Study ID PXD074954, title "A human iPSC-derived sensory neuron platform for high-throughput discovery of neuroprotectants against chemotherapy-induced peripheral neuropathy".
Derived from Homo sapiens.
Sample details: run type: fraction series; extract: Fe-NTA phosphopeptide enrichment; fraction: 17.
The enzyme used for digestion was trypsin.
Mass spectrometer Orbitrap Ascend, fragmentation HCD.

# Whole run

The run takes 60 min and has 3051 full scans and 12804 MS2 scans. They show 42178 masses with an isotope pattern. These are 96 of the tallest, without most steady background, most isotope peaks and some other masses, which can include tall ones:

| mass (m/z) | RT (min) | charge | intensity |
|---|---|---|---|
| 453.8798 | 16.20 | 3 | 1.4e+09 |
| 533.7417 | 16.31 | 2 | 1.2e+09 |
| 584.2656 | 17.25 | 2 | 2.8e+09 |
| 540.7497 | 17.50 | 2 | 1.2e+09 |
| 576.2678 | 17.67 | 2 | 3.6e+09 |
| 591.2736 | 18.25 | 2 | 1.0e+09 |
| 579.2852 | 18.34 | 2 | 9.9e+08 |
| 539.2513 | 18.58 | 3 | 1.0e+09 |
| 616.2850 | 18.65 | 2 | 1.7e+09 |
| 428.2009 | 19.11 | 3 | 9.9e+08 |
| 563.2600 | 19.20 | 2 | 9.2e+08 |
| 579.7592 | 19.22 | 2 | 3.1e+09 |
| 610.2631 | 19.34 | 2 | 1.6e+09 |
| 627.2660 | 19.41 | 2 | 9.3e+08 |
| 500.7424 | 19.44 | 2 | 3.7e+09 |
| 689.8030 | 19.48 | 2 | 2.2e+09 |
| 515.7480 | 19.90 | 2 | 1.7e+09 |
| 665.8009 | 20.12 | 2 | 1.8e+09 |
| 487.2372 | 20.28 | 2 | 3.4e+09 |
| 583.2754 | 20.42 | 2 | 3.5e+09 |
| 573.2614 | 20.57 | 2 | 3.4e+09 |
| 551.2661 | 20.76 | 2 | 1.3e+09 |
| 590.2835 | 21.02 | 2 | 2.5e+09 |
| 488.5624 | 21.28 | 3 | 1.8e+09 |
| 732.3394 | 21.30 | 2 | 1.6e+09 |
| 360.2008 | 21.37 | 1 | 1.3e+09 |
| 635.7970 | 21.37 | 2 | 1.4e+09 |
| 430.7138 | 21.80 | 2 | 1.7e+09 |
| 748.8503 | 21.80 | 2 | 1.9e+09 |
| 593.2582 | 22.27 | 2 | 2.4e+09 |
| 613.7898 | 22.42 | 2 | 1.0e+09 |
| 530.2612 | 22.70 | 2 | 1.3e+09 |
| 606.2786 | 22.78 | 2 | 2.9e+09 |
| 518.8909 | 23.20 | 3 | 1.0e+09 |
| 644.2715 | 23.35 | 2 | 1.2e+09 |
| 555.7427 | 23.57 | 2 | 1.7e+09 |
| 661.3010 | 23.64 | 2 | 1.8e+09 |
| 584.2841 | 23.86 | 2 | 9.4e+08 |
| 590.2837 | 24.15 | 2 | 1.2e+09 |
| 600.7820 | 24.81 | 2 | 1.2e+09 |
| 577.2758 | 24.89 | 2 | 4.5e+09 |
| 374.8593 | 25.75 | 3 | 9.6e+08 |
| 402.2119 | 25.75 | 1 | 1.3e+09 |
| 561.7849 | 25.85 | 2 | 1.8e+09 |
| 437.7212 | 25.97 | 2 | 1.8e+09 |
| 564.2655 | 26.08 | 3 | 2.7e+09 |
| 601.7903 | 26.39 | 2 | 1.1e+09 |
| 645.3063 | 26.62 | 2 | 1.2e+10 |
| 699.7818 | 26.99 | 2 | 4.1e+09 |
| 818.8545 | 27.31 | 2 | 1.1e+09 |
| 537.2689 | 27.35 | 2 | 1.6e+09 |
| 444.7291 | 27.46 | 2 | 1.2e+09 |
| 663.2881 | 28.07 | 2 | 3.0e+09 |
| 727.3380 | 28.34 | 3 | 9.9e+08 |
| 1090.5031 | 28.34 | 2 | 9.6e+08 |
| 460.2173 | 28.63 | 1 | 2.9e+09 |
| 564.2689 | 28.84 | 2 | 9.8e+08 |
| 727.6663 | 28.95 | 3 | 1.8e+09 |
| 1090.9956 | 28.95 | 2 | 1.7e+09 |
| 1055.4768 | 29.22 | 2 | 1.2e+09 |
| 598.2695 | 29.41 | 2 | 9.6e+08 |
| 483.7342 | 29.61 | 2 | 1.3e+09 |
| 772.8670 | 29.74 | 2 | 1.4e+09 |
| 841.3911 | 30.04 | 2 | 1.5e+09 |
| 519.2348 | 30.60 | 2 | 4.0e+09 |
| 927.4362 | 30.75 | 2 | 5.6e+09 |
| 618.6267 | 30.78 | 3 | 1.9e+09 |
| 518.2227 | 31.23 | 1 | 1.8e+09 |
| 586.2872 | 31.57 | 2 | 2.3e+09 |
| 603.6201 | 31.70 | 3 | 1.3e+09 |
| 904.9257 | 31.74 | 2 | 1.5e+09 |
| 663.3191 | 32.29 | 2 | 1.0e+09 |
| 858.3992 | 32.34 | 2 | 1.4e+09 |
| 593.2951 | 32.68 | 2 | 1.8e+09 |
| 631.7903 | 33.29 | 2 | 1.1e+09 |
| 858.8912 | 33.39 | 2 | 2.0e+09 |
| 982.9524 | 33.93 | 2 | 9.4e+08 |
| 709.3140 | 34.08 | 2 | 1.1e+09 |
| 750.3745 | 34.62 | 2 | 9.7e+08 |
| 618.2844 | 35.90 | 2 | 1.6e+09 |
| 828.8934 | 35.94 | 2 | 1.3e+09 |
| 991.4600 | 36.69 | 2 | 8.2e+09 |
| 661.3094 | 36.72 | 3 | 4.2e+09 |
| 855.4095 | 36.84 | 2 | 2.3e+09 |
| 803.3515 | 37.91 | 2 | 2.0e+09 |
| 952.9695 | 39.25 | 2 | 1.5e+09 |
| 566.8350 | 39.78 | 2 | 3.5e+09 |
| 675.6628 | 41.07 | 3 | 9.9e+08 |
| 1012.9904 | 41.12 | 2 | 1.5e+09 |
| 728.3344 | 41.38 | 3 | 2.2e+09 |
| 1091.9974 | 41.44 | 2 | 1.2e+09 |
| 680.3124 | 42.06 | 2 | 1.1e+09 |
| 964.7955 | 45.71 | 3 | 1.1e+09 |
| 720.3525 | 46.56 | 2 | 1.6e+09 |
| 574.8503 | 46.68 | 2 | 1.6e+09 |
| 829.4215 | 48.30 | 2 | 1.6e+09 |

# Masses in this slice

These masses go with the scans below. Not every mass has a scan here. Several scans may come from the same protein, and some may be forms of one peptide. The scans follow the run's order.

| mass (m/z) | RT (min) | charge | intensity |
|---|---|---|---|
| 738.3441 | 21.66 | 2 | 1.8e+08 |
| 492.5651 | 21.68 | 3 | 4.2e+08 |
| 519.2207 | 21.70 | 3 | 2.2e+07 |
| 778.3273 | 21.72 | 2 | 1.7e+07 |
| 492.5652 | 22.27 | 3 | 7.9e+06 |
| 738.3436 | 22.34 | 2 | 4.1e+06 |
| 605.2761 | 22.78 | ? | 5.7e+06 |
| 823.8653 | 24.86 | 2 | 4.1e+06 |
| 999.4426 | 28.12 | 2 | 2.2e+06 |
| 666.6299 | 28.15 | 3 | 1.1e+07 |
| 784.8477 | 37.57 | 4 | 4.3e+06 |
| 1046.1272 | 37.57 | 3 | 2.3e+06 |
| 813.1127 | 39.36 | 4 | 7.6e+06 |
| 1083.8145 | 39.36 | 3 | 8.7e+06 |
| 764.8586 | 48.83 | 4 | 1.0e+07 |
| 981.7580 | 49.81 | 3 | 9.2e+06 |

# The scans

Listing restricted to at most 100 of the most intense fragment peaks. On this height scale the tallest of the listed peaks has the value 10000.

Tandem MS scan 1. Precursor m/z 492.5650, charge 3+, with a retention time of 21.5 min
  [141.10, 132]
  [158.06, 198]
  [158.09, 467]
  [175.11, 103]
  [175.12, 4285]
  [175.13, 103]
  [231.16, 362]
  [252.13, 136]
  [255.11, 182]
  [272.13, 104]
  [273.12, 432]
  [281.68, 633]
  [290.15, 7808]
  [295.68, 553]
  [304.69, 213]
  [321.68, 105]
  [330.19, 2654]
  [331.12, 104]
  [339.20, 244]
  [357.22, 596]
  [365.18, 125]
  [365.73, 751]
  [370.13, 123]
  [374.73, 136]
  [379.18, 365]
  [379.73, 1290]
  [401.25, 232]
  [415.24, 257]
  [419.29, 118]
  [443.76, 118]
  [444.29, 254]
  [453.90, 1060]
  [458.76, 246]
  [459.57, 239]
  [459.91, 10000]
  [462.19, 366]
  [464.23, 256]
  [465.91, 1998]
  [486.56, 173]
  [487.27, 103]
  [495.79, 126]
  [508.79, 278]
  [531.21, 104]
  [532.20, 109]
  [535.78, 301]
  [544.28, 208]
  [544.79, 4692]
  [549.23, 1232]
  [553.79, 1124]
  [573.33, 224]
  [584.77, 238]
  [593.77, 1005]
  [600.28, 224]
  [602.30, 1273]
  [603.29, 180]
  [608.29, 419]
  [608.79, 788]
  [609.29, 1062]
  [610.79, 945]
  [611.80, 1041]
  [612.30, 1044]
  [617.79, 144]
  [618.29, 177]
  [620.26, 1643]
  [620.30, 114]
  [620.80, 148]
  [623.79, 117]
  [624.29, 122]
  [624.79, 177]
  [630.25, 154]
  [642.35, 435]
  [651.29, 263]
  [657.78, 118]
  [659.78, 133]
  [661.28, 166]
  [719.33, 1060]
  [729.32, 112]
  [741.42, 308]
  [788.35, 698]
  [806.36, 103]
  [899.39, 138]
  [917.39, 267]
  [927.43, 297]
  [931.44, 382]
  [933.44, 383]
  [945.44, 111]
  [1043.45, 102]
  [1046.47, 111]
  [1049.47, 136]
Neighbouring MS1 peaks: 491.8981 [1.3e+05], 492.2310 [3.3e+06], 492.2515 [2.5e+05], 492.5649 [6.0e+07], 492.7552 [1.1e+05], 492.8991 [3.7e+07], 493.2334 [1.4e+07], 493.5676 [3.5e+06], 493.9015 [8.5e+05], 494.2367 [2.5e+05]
Marked peaks:
ion	m/z
y1	175.12
y2	290.15
y4	462.19
y5	549.23
y6	620.26
y7	719.33
b1 2+	231.16
b2 2+	295.68
b3 2+	379.18
b5 2+	464.23
b8 2+	593.77
b9 2+	651.29
y1-NH3	158.09
y2-H2O	272.13
y2-NH3	273.12
y5-H2O	531.21
y5-NH3	532.20
y8-H3PO4	788.35
y9-H3PO4	917.39
b2-NH3	573.33
b3-H3PO4 2+	330.19
b4-H3PO4 2+	379.73
b5-H3PO4 2+	415.24
b6-H3PO4 2+	458.76
b7-H3PO4 2+	487.27
b8-H3PO4 2+	544.79
b8-H2O 2+	584.77
b9-H3PO4 2+	602.30
parent-H3PO4 3+	459.91
parent-H2O 3+	486.56
internal ASGD	331.12
Sequences that fit:
- [+304.2071]-RES[+79.9663]VASGDDR	0.99
From: Microtubule-associated protein 1B (MAP1B, P46821)

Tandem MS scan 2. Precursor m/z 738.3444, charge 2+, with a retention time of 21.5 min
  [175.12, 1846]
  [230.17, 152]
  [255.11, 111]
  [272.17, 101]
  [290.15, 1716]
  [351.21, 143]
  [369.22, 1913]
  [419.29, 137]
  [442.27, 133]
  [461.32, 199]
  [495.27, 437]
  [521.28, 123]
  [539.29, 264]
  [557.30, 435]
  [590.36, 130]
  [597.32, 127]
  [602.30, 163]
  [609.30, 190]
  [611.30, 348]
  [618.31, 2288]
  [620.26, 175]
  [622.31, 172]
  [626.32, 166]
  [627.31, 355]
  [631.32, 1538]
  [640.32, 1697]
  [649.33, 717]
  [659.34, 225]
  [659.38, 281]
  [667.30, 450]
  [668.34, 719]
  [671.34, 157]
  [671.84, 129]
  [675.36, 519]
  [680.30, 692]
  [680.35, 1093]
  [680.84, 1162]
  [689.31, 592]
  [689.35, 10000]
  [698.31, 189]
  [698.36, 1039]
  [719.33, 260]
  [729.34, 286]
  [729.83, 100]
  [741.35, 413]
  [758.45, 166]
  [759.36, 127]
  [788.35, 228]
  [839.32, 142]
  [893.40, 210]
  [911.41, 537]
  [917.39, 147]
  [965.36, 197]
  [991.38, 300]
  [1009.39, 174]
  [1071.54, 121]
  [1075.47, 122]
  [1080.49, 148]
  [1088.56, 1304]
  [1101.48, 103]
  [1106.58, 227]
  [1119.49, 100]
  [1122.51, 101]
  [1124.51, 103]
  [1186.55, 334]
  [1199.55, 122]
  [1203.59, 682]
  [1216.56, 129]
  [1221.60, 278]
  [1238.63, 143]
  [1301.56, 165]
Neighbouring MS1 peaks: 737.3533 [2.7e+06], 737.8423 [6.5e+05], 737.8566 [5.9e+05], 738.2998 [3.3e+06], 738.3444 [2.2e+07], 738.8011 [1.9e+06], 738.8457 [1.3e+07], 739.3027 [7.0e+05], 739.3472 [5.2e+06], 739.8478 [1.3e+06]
Same neutral mass as scan 1, in a different charge state and at about the same time. The peaks in common include that scan's y1, y2, y6 and y7.
Marked peaks:
ion	m/z
y1	175.12
y2	290.15
y6	620.26
y7	719.33
b1	461.32
b2	590.36
b8	1186.55
b9	1301.56
y8-H3PO4	788.35
y9-H3PO4	917.39
b3-H3PO4	659.38
b4-H3PO4	758.45
b8-H3PO4	1088.56
b9-H3PO4	1203.59
b9-H3PO4 2+	602.30
parent-H3PO4 2+	689.35
parent-H2O 2+	729.34
parent-NH3 2+	729.83
Sequences that fit:
- [+304.2071]-RES[+79.9663]VASGDDR	0.99
From: Microtubule-associated protein 1B (MAP1B, P46821)

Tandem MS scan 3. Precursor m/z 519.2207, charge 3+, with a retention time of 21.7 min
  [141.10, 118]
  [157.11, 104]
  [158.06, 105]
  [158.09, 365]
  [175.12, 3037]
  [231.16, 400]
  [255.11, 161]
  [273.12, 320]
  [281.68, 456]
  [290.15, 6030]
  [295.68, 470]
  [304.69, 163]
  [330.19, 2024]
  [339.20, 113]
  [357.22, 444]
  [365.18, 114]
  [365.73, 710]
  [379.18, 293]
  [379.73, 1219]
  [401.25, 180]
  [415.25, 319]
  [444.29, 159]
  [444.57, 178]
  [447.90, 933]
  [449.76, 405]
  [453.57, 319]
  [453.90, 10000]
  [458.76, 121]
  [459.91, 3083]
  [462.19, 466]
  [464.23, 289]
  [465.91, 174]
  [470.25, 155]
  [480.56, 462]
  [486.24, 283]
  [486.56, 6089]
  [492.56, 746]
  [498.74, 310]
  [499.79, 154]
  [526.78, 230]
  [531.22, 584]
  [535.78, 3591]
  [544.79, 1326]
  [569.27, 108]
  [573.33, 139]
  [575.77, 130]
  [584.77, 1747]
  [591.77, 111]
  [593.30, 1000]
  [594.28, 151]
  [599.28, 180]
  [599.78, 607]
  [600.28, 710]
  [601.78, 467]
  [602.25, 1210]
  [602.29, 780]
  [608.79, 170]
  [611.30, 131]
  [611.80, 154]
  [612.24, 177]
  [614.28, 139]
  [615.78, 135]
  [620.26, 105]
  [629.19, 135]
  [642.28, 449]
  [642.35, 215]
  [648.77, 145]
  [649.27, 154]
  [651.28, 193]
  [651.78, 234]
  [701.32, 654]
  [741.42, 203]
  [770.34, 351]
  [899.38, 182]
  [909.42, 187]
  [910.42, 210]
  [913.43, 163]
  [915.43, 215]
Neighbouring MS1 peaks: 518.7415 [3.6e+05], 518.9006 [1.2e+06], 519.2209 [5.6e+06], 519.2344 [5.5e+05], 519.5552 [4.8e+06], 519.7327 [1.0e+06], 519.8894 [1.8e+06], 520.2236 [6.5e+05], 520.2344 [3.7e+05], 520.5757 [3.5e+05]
Relative to scan 1, this peptide measures about 79.97 Da heavier. Recurring here: scan 1's b1 2+, b2 2+, b3 2+, b5 2+, y1, y2 and y4. Moved by the same mass: that scan's y5 to 629.19.
Marked peaks:
ion	m/z
y1	175.12
y2	290.15
y4	462.19
y5	629.19
b1 2+	231.16
b2 2+	295.68
b3 2+	379.18
b5 2+	464.23
y1-H2O	157.11
y1-NH3	158.09
y2-NH3	273.12
y5-H3PO4	531.22
y6-H3PO4	602.25
y7-H3PO4	701.32
b2-NH3	573.33
b3-H3PO4 2+	330.19
b4-H3PO4 2+	379.73
b5-H3PO4 2+	415.25
b6-H3PO4 2+	498.74
b8-H3PO4 2+	584.77
b9-H3PO4 2+	642.28
parent-H3PO4 3+	486.56
Sequences that fit:
- [+304.2071]-RES[+79.9663]VAS[+79.9663]GDDR	0.99
From: Microtubule-associated protein 1B (MAP1B, P46821)

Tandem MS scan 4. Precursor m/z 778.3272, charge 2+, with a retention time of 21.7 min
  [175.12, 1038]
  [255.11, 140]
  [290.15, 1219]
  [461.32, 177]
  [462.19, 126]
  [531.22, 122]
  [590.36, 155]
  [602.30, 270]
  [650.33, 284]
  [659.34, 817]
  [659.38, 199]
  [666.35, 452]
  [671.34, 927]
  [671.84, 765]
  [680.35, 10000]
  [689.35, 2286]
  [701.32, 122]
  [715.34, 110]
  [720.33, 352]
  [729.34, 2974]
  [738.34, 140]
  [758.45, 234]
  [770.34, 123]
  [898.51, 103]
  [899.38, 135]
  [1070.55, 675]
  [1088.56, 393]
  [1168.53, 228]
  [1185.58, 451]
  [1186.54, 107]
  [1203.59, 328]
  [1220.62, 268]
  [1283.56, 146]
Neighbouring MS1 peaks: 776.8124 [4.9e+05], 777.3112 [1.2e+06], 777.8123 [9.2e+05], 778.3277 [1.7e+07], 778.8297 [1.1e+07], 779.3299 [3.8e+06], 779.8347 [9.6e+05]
The same neutral mass as scan 3, in a different charge state and at about the same time. Recurring here: scan 3's y1, y2 and y4.
Marked peaks:
ion	m/z
y1	175.12
y2	290.15
y4	462.19
b1	461.32
b2	590.36
y5-H3PO4	531.22
y7-H3PO4	701.32
b3-H3PO4	659.38
b4-H3PO4	758.45
b8-H3PO4	1168.53
b9-H3PO4	1283.56
parent-H3PO4 2+	729.34
Sequences that fit:
- [+304.2071]-RES[+79.9663]VAS[+79.9663]GDDR	0.99
From: Microtubule-associated protein 1B (MAP1B, P46821)

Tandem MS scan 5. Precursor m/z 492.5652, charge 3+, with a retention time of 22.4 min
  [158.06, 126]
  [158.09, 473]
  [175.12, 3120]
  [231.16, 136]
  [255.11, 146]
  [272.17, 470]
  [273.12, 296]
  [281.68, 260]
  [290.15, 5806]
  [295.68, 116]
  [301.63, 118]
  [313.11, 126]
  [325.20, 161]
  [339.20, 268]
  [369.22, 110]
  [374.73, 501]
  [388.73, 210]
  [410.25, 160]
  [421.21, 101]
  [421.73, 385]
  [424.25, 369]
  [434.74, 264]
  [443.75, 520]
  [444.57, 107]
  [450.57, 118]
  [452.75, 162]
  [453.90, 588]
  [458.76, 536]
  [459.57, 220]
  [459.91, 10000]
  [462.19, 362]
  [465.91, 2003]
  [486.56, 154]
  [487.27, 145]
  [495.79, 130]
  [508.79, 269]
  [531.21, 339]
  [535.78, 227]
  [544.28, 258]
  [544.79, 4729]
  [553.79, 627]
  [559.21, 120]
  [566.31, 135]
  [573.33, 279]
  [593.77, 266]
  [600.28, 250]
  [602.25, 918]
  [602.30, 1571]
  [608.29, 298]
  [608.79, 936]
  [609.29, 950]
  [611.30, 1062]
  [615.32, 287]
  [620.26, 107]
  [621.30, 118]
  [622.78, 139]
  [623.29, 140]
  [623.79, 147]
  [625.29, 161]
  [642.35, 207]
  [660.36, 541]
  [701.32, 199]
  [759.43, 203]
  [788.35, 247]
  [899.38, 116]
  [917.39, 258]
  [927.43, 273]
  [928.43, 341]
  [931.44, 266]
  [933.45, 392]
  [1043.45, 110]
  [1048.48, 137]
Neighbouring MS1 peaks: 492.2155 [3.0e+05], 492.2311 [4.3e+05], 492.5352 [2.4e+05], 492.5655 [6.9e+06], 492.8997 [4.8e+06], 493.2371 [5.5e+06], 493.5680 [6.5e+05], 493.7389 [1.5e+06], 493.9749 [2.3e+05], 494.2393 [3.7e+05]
The same precursor as scan 1. A modification may sit on another residue here, which would move the fragments between the two sites. Recurring here: scan 1's b1 2+, b2 2+, b8 2+, y1, y2 and y4.
Marked peaks:
ion	m/z
y1	175.12
y2	290.15
y4	462.19
b1 2+	231.16
b2 2+	295.68
b3 2+	339.20
b4 2+	388.73
b5 2+	424.25
b8 2+	593.77
y1-NH3	158.09
y2-NH3	273.12
y5-H3PO4	531.21
y6-H3PO4	602.25
y6-H3PO4 2+	301.63
y7-H3PO4	701.32
y8-H3PO4	788.35
y9-H3PO4	917.39
b2-NH3	573.33
b3-NH3	660.36
b4-NH3	759.43
b6-H3PO4 2+	458.76
b7-H3PO4 2+	487.27
b8-H3PO4 2+	544.79
b9-H3PO4 2+	602.30
parent-H3PO4 3+	459.91
parent-H2O 3+	486.56
Sequences that fit:
- [+304.2071]-RESVAS[+79.9663]GDDR	0.99
From: Microtubule-associated protein 1B (MAP1B, P46821)

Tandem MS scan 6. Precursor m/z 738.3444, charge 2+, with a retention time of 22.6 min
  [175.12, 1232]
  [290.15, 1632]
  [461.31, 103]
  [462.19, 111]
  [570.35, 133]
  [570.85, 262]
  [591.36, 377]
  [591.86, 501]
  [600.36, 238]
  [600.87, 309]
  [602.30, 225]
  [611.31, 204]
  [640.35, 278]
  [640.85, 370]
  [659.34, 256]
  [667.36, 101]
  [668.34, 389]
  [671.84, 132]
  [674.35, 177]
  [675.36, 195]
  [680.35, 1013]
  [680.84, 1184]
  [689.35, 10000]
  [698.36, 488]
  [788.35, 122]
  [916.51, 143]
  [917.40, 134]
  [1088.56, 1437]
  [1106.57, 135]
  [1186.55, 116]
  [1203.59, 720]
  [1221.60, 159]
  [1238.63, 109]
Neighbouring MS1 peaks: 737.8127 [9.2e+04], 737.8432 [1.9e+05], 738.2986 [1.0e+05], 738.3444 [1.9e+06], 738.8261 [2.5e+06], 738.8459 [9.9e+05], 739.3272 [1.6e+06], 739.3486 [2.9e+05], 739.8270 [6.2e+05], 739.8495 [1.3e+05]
Same precursor as scan 2. A modification may sit on another residue here, which would move the fragments between the two sites. Shared peaks include that scan's b1, b8, y1 and y2.
Marked peaks:
ion	m/z
y1	175.12
y2	290.15
y4	462.19
b1	461.31
b8	1186.55
y8-H3PO4	788.35
y9-H3PO4	917.40
b6-H3PO4	916.51
b8-H3PO4	1088.56
b9-H3PO4	1203.59
b9-H3PO4 2+	602.30
parent-H3PO4 2+	689.35
Sequences that fit:
- [+304.2071]-RESVAS[+79.9663]GDDR	0.60
- [+304.2071]-RES[+79.9663]VASGDDR	0.40
From: Microtubule-associated protein 1B (MAP1B, P46821)

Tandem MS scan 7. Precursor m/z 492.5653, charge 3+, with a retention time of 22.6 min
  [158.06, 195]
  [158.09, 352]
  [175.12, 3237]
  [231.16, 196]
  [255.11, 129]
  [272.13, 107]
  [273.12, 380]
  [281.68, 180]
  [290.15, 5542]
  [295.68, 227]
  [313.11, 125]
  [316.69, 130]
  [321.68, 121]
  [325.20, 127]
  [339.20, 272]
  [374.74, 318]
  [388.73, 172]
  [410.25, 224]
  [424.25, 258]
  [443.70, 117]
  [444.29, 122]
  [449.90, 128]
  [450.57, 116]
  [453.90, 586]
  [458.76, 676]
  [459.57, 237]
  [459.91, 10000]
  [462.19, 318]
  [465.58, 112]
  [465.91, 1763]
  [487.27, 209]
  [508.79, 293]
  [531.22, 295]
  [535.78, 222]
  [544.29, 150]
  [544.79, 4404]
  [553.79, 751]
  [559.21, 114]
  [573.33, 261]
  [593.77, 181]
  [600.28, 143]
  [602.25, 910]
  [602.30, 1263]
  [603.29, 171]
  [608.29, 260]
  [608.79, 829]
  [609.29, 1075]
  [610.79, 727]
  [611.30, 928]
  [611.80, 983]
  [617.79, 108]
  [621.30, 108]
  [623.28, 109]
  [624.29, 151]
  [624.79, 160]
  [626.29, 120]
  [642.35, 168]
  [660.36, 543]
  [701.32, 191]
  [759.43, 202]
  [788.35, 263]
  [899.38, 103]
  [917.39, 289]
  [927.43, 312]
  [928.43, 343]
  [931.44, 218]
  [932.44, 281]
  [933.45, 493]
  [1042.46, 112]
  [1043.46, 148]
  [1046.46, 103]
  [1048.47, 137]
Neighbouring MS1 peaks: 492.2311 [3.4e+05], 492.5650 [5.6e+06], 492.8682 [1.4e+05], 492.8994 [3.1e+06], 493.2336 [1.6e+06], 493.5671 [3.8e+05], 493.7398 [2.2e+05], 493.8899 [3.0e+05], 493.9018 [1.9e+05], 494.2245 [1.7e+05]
The same precursor as scan 5 and at about the same time. Shared peaks include scan 5's b2 2+, b3 2+, b4 2+, b5 2+, b8 2+, y1, y2 and y4.
Marked peaks:
ion	m/z
y1	175.12
y2	290.15
y4	462.19
b1 2+	231.16
b2 2+	295.68
b3 2+	339.20
b4 2+	388.73
b5 2+	424.25
b8 2+	593.77
y1-NH3	158.09
y2-H2O	272.13
y2-NH3	273.12
y5-H3PO4	531.22
y6-H3PO4	602.25
y7-H3PO4	701.32
y8-H3PO4	788.35
y9-H3PO4	917.39
b2-NH3	573.33
b3-NH3	660.36
b4-NH3	759.43
b6-H3PO4 2+	458.76
b7-H3PO4 2+	487.27
b8-H3PO4 2+	544.79
b9-H3PO4 2+	602.30
parent-H3PO4 3+	459.91
Sequences that fit:
- [+304.2071]-RESVAS[+79.9663]GDDR	0.99
From: Microtubule-associated protein 1B (MAP1B, P46821)

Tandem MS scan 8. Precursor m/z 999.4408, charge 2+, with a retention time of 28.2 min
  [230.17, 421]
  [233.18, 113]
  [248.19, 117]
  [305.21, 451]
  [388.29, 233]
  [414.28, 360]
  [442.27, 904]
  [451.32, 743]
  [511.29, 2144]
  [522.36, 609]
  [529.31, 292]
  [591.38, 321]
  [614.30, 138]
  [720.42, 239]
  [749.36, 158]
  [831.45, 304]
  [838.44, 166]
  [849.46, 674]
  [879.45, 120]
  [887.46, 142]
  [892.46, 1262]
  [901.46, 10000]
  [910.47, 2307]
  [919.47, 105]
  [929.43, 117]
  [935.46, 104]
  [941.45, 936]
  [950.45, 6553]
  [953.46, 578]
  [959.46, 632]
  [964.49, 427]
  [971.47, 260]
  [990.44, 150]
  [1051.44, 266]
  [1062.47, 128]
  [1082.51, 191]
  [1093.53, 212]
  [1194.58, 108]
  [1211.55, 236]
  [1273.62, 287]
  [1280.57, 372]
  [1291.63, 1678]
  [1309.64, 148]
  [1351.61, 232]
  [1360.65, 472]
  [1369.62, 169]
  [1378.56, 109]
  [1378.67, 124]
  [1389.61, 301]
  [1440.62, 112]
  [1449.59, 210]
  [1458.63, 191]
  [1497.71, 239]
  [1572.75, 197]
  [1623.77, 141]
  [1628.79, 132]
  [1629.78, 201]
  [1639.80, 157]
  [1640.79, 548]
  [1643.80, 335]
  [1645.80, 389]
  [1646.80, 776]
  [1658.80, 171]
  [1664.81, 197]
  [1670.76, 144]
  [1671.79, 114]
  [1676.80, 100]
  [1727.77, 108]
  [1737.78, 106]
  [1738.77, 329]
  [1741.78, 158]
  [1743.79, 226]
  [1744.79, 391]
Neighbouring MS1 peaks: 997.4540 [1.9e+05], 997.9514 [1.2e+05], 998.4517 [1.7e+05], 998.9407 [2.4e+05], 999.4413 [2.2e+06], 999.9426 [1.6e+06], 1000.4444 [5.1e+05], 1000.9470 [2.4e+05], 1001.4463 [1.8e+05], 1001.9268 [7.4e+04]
Marked peaks:
ion	m/z
y1	451.32
y2	522.36
y6	1062.47
y9	1389.61
b1	442.27
b6	1051.44
y3-H3PO4	591.38
y4-H3PO4	720.42
y5-H3PO4	849.46
y5-H2O	929.43
y6-H3PO4	964.49
y7-H3PO4	1093.53
y8-H3PO4	1194.58
y9-H3PO4	1291.63
y10-H3PO4	1458.63
b2-H3PO4	511.29
b5-H3PO4	838.44
b6-H3PO4	953.46
b7-H3PO4	1082.51
b8-H3PO4	1211.55
b9-H3PO4	1378.56
b10-H3PO4	1449.59
a1	414.28
parent-H3PO4 2+	950.45
parent-H2O 2+	990.44
cleaved tag	305.21
Sequences that fit:
- [+304.2071]-HS[+79.9663]PTEDEES[+79.9663]AK[+304.2071]	0.99
From: Microtubule-associated protein 1B (MAP1B, P46821)

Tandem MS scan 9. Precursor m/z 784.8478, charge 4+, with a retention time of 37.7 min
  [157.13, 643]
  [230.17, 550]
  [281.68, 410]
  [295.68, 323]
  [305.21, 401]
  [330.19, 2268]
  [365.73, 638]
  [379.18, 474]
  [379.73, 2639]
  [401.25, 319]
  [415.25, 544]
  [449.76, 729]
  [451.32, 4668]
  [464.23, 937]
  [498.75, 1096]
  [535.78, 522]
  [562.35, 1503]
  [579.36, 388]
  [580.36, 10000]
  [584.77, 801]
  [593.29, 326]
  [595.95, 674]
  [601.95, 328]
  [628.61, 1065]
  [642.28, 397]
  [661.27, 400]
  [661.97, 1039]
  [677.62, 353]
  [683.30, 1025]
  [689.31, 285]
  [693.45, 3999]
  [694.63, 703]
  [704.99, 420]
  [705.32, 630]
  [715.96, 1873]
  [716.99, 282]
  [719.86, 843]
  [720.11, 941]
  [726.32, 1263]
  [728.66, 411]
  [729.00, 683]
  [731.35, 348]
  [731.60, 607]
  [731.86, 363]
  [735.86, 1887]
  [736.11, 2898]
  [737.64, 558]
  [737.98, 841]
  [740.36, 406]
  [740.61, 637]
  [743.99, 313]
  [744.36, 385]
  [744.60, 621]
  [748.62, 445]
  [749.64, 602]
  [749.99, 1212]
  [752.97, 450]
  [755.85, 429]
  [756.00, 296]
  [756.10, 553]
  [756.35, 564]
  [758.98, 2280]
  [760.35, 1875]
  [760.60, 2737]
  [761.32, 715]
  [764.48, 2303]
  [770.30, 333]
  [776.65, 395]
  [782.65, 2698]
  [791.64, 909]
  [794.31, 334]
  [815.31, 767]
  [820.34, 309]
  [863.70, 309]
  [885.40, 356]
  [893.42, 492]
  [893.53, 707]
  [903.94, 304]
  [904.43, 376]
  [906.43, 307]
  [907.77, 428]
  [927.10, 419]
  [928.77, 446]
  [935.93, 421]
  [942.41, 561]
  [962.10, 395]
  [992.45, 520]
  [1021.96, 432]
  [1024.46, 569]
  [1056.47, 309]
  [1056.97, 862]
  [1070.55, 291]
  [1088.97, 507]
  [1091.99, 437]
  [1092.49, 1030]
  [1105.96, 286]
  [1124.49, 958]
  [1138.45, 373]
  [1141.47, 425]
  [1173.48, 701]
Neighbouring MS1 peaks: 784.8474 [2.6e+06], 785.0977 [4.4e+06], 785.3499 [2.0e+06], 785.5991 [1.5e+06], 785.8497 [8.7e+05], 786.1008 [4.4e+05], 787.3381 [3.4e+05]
Compared with scan 3, this peptide measures about 1580.72 Da heavier. The peaks in common include that scan's b2 2+, b3 2+ and b5 2+.
Marked peaks:
ion	m/z
y1	451.32
y2	580.36
y3	693.45
y4	764.48
y5	893.53
y13 2+	935.93
y15 2+	1021.96
b2 2+	295.68
b3 2+	379.18
b5 2+	464.23
b14 3+	661.27
b16 3+	748.62
b17 3+	791.64
b18 3+	815.31
y2-H2O	562.35
y2-H2O 2+	281.68
y13-CH4SO 2+	903.94
y16-H3PO4 2+	1056.47
y17-H3PO4 2+	1091.99
b3-H3PO4 2+	330.19
b4-H3PO4 2+	379.73
b5-H3PO4 2+	415.25
b6-H3PO4 2+	498.75
b8-H3PO4 2+	584.77
b9-H3PO4 2+	642.28
b11-H3PO4 2+	755.85
b14-H3PO4 2+	942.41
b18-H3PO4 2+	1173.48
parent-H3PO4 4+	760.35
cleaved tag	305.21
b11-H3PO4 2+ isotope	756.35
parent-H3PO4 4+ isotope	760.60
y13-CH4SO 2+ isotope	904.43
y17-H3PO4 2+ isotope	1092.49
Sequences that fit:
- [+304.2071]-RES[+79.9663]VAS[+79.9663]GDDRAEEDM[+15.9949]DEAIEK[+304.2071]	0.99
From: Microtubule-associated protein 1B (MAP1B, P46821)

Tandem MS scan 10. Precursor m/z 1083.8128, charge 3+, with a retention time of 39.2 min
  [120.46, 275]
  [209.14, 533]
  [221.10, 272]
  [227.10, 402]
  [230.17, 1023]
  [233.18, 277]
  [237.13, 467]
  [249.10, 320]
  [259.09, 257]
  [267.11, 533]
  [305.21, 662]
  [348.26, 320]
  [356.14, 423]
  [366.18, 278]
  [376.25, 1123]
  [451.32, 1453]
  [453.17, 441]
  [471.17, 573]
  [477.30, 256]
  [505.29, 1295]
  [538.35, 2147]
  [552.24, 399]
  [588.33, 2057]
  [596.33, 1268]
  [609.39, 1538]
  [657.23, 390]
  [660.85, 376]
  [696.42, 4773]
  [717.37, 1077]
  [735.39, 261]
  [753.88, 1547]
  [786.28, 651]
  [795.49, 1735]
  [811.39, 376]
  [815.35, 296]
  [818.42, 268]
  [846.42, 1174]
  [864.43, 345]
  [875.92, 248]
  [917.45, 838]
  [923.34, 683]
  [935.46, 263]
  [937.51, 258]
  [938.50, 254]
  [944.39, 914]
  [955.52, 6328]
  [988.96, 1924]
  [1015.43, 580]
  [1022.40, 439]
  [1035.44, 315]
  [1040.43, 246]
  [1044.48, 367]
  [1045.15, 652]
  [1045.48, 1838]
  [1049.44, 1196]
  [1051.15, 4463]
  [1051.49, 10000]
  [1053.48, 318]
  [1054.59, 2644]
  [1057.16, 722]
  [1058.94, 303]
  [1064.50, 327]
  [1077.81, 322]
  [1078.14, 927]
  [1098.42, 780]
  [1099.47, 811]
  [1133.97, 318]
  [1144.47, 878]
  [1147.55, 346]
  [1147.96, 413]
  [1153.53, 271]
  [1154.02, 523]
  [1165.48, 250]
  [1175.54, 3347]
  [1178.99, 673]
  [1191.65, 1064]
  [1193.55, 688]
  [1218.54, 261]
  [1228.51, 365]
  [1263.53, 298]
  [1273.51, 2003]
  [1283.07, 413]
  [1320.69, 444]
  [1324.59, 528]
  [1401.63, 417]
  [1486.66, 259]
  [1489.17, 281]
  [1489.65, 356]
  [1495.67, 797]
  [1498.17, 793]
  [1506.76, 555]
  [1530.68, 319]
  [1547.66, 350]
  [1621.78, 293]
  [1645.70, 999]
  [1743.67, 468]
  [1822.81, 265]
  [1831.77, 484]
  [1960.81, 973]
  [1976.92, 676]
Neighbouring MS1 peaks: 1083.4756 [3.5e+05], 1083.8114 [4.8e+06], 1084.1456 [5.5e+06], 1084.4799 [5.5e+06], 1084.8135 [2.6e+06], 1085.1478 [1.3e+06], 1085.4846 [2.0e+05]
Marked peaks:
ion	m/z
y1	451.32
y2	538.35
y3	609.39
y4	696.42
y5	795.49
y6	955.52
y7	1054.59
y8	1191.65
y8 2+	596.33
y9	1320.69
y9 2+	660.85
y11	1506.76
y11 2+	753.88
y12	1621.78
y12 2+	811.39
y13 2+	875.92
y15	1976.92
y15 2+	988.96
y16 2+	1053.48
y18 2+	1153.53
b1	376.25
b2	505.29
b4	815.35
b5	944.39
b6	1015.43
b7	1144.47
b8	1273.51
b12	1743.67
b16 2+	1098.42
b17 2+	1147.96
y6-H2O	937.51
y6-NH3	938.50
y16-H2O 2+	1044.48
b3-H3PO4	588.33
b4-H3PO4	717.37
b5-H3PO4	846.42
b6-H3PO4	917.45
b8-H3PO4	1175.54
b10-H3PO4	1401.63
b11-H3PO4	1530.68
b12-H3PO4	1645.70
b14-H3PO4	1831.77
b15-H3PO4	1960.81
b16-H3PO4 2+	1049.44
b18-H3PO4 2+	1178.99
b19-H3PO4 2+	1228.51
a1	348.26
a2	477.30
parent-H3PO4 3+	1051.15
parent-H2O 3+	1077.81
parent-NH3 3+	1078.14
internal HV-CO	209.14
internal EP	227.10
internal HV	237.13
internal EH-H2O	249.10
internal EE	259.09
internal EH	267.11
internal EEP	356.14
internal EHV	366.18
internal GEEH	453.17
internal PEED	471.17
internal PEEDGE	657.23
cleaved tag	305.21
parent-H3PO4 3+ isotope	1051.49
y18 2+ isotope	1154.02
Sequences that fit:
- [+304.2071]-AET[+79.9663]EEAEEPEEDGEEHVC[+57.0215]VSASK[+304.2071]	0.99
From: Microtubule-associated protein 1B (MAP1B, P46821)

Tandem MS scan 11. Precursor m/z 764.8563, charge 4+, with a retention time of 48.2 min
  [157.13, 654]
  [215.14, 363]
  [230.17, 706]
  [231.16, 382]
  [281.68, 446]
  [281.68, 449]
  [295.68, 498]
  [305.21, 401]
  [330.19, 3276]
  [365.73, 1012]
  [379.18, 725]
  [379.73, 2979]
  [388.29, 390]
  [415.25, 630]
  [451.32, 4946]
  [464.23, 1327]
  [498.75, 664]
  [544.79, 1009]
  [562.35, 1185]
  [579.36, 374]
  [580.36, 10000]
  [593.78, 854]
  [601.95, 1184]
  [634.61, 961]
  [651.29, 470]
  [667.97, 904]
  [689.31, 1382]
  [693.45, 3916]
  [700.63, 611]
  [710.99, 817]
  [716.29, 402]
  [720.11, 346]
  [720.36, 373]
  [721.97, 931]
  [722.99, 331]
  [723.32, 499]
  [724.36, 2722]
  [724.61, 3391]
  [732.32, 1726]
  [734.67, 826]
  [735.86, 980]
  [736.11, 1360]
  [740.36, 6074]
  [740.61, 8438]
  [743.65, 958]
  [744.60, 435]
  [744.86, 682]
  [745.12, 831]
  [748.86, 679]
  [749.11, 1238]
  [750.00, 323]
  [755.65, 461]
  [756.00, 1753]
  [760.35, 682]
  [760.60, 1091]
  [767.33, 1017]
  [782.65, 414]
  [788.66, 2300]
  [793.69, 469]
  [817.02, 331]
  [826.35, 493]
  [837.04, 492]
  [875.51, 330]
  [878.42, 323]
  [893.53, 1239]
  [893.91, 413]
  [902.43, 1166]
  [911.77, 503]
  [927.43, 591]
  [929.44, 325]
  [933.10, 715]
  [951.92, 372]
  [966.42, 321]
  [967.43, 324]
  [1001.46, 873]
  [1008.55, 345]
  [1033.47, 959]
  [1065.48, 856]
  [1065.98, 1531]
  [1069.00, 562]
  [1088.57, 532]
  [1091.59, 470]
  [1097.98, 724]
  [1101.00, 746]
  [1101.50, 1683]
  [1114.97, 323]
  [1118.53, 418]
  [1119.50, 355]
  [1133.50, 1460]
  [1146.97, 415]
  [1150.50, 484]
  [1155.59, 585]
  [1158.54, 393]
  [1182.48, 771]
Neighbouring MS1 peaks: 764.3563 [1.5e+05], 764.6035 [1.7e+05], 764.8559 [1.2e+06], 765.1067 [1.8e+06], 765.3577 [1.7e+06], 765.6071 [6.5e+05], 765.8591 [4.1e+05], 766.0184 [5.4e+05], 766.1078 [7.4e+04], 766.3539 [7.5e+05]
Compared with scan 9, this peptide measures about 79.97 Da lighter. The peaks in common include scan 9's b2 2+, b3 2+, b5 2+, y1, y2, y3 and y5. Shifted by that mass, divided by the ion's charge: that scan's b14 3+ to 634.61, b16 3+ to 721.97, b18 3+ to 788.66.
Marked peaks:
ion	m/z
y1	451.32
y2	580.36
y3	693.45
y5	893.53
y6	1008.55
y7	1155.59
y12 2+	878.42
y16 2+	1065.48
y17 2+	1101.00
b1 2+	231.16
b2 2+	295.68
b3 2+	379.18
b5 2+	464.23
b8 2+	593.78
b9 2+	651.29
b14 3+	634.61
b16 3+	721.97
b17 2+	1146.97
b18 2+	1182.48
b18 3+	788.66
b19 3+	826.35
y2-H2O	562.35
y2-H2O 2+	281.68
y5-H2O	875.51
y7-CH4SO	1091.59
y13-NH3 2+	927.43
y17-CH4SO 2+	1069.00
b3-H3PO4 2+	330.19
b4-H3PO4 2+	379.73
b5-H3PO4 2+	415.25
b6-H2O 2+	498.75
b8-H3PO4	1088.57
b8-H3PO4 2+	544.79
b14-H3PO4 2+	902.43
b16-H3PO4 2+	1033.47
b17-H3PO4 2+	1097.98
b18-H3PO4 2+	1133.50
parent-H3PO4 4+	740.36
parent-CH4SO 4+	748.86
parent-H2O 4+	760.35
parent-NH3 4+	760.60
cleaved tag	305.21
parent-H3PO4 4+ isotope	740.61
parent-CH4SO 4+ isotope	749.11
y16 2+ isotope	1065.98
y17 2+ isotope	1101.50
Sequences that fit:
- [+304.2071]-RES[+79.9663]VASGDDRAEEDM[+15.9949]DEAIEK[+304.2071]	0.99
From: Microtubule-associated protein 1B (MAP1B, P46821)

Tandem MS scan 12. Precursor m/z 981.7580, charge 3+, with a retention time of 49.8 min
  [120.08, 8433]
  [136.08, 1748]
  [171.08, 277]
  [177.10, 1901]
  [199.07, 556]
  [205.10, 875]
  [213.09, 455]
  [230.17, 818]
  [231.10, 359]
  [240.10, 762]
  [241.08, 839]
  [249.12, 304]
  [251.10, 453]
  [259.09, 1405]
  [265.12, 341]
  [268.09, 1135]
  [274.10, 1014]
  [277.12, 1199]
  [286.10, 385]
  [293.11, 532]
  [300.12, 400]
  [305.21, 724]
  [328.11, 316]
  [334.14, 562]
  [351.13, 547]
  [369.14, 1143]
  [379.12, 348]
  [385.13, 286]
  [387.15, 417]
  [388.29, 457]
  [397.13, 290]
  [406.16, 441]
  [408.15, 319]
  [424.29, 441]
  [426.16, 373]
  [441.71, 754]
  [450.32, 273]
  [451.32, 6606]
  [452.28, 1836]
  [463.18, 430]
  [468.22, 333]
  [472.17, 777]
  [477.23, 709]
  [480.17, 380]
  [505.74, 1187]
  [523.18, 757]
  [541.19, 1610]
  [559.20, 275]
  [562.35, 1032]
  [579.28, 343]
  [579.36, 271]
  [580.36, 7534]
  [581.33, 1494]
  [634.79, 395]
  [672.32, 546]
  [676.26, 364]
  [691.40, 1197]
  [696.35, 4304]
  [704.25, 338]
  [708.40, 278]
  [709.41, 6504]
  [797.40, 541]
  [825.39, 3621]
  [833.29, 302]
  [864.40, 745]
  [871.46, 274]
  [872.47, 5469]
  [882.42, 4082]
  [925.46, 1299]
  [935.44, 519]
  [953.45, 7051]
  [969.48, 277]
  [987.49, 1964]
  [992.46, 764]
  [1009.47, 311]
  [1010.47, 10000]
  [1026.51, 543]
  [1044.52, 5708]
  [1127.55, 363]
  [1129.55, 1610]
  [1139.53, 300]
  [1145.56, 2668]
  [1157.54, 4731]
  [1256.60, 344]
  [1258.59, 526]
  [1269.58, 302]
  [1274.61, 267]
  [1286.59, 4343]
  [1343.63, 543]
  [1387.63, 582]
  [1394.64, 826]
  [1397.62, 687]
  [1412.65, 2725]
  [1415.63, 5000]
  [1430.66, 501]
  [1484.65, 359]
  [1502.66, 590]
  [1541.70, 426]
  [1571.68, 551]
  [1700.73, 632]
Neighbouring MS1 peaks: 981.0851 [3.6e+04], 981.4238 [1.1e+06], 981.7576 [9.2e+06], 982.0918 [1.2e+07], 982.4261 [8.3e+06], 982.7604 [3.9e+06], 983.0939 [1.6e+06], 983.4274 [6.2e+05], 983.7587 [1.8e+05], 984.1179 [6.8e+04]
Marked peaks:
ion	m/z
y1	451.32
y2	580.36
y3	709.41
y4	872.47
y5	987.49
y6	1044.52
y7	1145.56
y8	1274.61
b1	452.28
b2	581.33
b3	696.35
b4	825.39
b5	882.42
b6	953.45
b7	1010.47
b8	1157.54
b9	1286.59
b10	1415.63
b11	1502.66
y2-H2O	562.35
y3-H2O	691.40
y5-H2O	969.48
y6-H2O	1026.51
y7-H2O	1127.55
y8-H2O	1256.60
y9-H3PO4	1343.63
y9-H3PO4 2+	672.32
y10-H3PO4	1430.66
b5-H2O	864.40
b6-H2O	935.44
b7-H2O	992.46
b8-H2O	1139.53
b10-H2O	1397.62
b11-H2O	1484.65
b12-H3PO4	1571.68
b13-H3PO4	1700.73
a1	424.29
a4	797.40
a6	925.46
a8	1129.55
a9	1258.59
a10	1387.63
internal GF-CO	177.10
internal GF	205.10
internal ET-H2O	213.09
internal ET	231.10
internal EE-H2O	241.08
internal FE-CO	249.12
internal EE	259.09
internal YE-CO	265.12
internal TGD	274.10
internal FE	277.12
internal YE	293.11
internal GFE	334.14
internal FEE	406.16
internal GFEE	463.18
immonium F	120.08
immonium Y	136.08
cleaved tag	305.21
Sequences that fit:
- [+304.2071]-FEDEGAGFEESS[+79.9663]ETGDYEEK[+304.2071]	0.98
From: Microtubule-associated protein 1B (MAP1B, P46821)

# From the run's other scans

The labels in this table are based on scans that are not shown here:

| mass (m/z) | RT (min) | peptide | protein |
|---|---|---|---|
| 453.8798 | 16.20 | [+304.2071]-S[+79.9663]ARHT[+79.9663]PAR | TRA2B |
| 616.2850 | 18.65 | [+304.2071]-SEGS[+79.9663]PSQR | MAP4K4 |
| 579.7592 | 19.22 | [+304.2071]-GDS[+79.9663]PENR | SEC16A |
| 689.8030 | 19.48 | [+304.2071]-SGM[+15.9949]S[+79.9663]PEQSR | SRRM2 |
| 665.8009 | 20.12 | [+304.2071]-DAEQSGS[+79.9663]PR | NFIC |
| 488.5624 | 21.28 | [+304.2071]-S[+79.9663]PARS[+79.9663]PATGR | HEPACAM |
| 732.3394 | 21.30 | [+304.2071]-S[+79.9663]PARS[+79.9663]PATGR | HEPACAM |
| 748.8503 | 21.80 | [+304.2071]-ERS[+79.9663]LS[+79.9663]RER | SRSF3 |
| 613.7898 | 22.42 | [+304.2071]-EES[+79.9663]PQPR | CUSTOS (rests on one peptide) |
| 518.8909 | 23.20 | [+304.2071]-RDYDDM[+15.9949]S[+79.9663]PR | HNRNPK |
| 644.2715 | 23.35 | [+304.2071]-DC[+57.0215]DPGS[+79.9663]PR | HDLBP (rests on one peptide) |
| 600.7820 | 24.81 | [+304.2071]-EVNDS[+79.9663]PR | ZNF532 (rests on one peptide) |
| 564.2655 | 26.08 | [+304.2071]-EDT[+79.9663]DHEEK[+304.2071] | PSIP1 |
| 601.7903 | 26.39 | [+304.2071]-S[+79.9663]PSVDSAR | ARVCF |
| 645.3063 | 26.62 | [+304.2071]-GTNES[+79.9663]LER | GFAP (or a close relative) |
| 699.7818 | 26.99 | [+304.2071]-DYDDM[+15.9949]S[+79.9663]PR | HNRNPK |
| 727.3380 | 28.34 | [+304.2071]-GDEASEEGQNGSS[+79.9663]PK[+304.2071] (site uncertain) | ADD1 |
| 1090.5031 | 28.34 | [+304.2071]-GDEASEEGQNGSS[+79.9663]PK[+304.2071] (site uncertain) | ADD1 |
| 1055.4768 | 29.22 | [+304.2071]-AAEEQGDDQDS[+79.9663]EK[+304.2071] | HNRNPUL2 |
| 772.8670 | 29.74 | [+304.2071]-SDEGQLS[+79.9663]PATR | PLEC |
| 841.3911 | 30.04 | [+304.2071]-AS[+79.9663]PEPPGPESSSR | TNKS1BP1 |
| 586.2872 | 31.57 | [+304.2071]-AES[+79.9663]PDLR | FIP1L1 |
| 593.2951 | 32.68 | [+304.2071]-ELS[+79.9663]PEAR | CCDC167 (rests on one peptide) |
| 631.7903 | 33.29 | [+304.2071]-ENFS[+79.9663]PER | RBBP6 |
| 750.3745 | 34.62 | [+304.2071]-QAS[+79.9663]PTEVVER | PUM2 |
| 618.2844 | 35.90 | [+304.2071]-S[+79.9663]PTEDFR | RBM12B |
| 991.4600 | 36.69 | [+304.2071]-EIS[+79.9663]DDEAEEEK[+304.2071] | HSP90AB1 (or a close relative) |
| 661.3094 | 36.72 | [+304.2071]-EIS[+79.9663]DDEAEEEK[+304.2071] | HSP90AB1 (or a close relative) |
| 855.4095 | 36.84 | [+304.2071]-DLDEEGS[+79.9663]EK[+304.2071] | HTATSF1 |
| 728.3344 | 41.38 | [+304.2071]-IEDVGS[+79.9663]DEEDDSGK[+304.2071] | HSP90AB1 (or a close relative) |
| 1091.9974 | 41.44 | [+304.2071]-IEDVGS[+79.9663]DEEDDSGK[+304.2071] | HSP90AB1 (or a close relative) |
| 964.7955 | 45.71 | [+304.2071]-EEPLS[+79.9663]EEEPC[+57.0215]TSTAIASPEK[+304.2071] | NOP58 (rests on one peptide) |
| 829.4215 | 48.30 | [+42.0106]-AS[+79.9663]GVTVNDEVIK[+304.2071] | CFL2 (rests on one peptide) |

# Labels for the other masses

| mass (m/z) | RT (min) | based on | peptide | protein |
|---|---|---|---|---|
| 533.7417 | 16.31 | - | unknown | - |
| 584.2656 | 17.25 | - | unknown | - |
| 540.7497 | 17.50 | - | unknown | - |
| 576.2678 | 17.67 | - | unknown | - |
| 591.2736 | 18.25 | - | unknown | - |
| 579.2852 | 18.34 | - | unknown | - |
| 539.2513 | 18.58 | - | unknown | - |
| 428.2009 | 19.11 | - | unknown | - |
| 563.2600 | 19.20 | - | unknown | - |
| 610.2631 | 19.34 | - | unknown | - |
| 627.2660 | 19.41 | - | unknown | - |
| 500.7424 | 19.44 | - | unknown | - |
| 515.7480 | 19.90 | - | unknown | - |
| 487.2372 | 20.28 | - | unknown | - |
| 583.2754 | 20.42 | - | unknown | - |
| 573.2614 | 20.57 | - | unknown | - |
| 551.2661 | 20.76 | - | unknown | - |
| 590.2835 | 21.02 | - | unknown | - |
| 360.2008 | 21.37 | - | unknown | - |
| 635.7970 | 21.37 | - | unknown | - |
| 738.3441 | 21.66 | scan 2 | [+304.2071]-RES[+79.9663]VASGDDR | MAP1B |
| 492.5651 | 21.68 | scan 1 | [+304.2071]-RES[+79.9663]VASGDDR | MAP1B |
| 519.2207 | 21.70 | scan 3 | [+304.2071]-RES[+79.9663]VAS[+79.9663]GDDR | MAP1B |
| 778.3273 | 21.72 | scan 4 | [+304.2071]-RES[+79.9663]VAS[+79.9663]GDDR | MAP1B |
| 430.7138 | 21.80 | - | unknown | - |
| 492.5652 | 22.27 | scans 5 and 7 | [+304.2071]-RESVAS[+79.9663]GDDR | MAP1B |
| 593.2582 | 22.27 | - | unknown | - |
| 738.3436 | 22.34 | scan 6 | [+304.2071]-RESVAS[+79.9663]GDDR (site uncertain) | MAP1B |
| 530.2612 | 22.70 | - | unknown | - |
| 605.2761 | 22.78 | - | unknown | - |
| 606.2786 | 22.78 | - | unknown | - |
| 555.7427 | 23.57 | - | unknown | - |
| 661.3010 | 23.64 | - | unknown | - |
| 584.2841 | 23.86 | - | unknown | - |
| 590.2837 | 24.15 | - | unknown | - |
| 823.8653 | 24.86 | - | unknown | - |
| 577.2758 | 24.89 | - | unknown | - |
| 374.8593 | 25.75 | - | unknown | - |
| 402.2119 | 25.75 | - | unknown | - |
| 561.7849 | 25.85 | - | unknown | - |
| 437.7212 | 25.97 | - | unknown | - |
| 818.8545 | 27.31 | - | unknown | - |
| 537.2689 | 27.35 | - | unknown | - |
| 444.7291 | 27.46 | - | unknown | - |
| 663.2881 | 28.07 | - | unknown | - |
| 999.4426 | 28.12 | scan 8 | [+304.2071]-HS[+79.9663]PTEDEES[+79.9663]AK[+304.2071] | MAP1B |
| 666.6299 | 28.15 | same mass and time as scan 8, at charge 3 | [+304.2071]-HS[+79.9663]PTEDEES[+79.9663]AK[+304.2071] | MAP1B |
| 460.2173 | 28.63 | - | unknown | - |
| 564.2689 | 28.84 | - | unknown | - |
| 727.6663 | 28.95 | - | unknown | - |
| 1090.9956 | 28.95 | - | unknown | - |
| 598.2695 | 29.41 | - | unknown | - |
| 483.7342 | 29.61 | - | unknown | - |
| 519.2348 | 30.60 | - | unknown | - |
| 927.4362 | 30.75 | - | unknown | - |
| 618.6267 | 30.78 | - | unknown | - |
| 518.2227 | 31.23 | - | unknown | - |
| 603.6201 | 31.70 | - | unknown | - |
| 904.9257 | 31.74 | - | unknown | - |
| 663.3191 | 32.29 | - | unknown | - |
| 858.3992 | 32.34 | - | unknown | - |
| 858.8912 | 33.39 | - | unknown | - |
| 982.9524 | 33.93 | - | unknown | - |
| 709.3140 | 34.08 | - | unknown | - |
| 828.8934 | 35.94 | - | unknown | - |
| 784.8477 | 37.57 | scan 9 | [+304.2071]-RES[+79.9663]VAS[+79.9663]GDDRAEEDM[+15.9949]DEAIEK[+304.2071] | MAP1B |
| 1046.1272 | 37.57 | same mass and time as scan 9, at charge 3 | [+304.2071]-RES[+79.9663]VAS[+79.9663]GDDRAEEDM[+15.9949]DEAIEK[+304.2071] | MAP1B |
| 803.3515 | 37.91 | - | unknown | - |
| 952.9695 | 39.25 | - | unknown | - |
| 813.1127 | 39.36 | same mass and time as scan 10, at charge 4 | [+304.2071]-AET[+79.9663]EEAEEPEEDGEEHVC[+57.0215]VSASK[+304.2071] | MAP1B |
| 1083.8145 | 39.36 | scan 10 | [+304.2071]-AET[+79.9663]EEAEEPEEDGEEHVC[+57.0215]VSASK[+304.2071] | MAP1B |
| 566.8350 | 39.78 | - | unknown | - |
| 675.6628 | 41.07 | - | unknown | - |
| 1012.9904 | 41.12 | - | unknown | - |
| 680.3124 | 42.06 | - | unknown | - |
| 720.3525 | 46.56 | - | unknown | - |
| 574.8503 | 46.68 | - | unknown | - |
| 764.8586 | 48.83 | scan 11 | [+304.2071]-RES[+79.9663]VASGDDRAEEDM[+15.9949]DEAIEK[+304.2071] | MAP1B |
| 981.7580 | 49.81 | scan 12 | [+304.2071]-FEDEGAGFEESS[+79.9663]ETGDYEEK[+304.2071] | MAP1B |

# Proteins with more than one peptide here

- Scans 1, 2, 3, 4, 5, 6, 7, 8, 9, 10, 11 and 12: 5 peptides of Microtubule-associated protein 1B (MAP1B, P46821). These scans cover residues 926-979 and 990-1010 of its 2468 residues.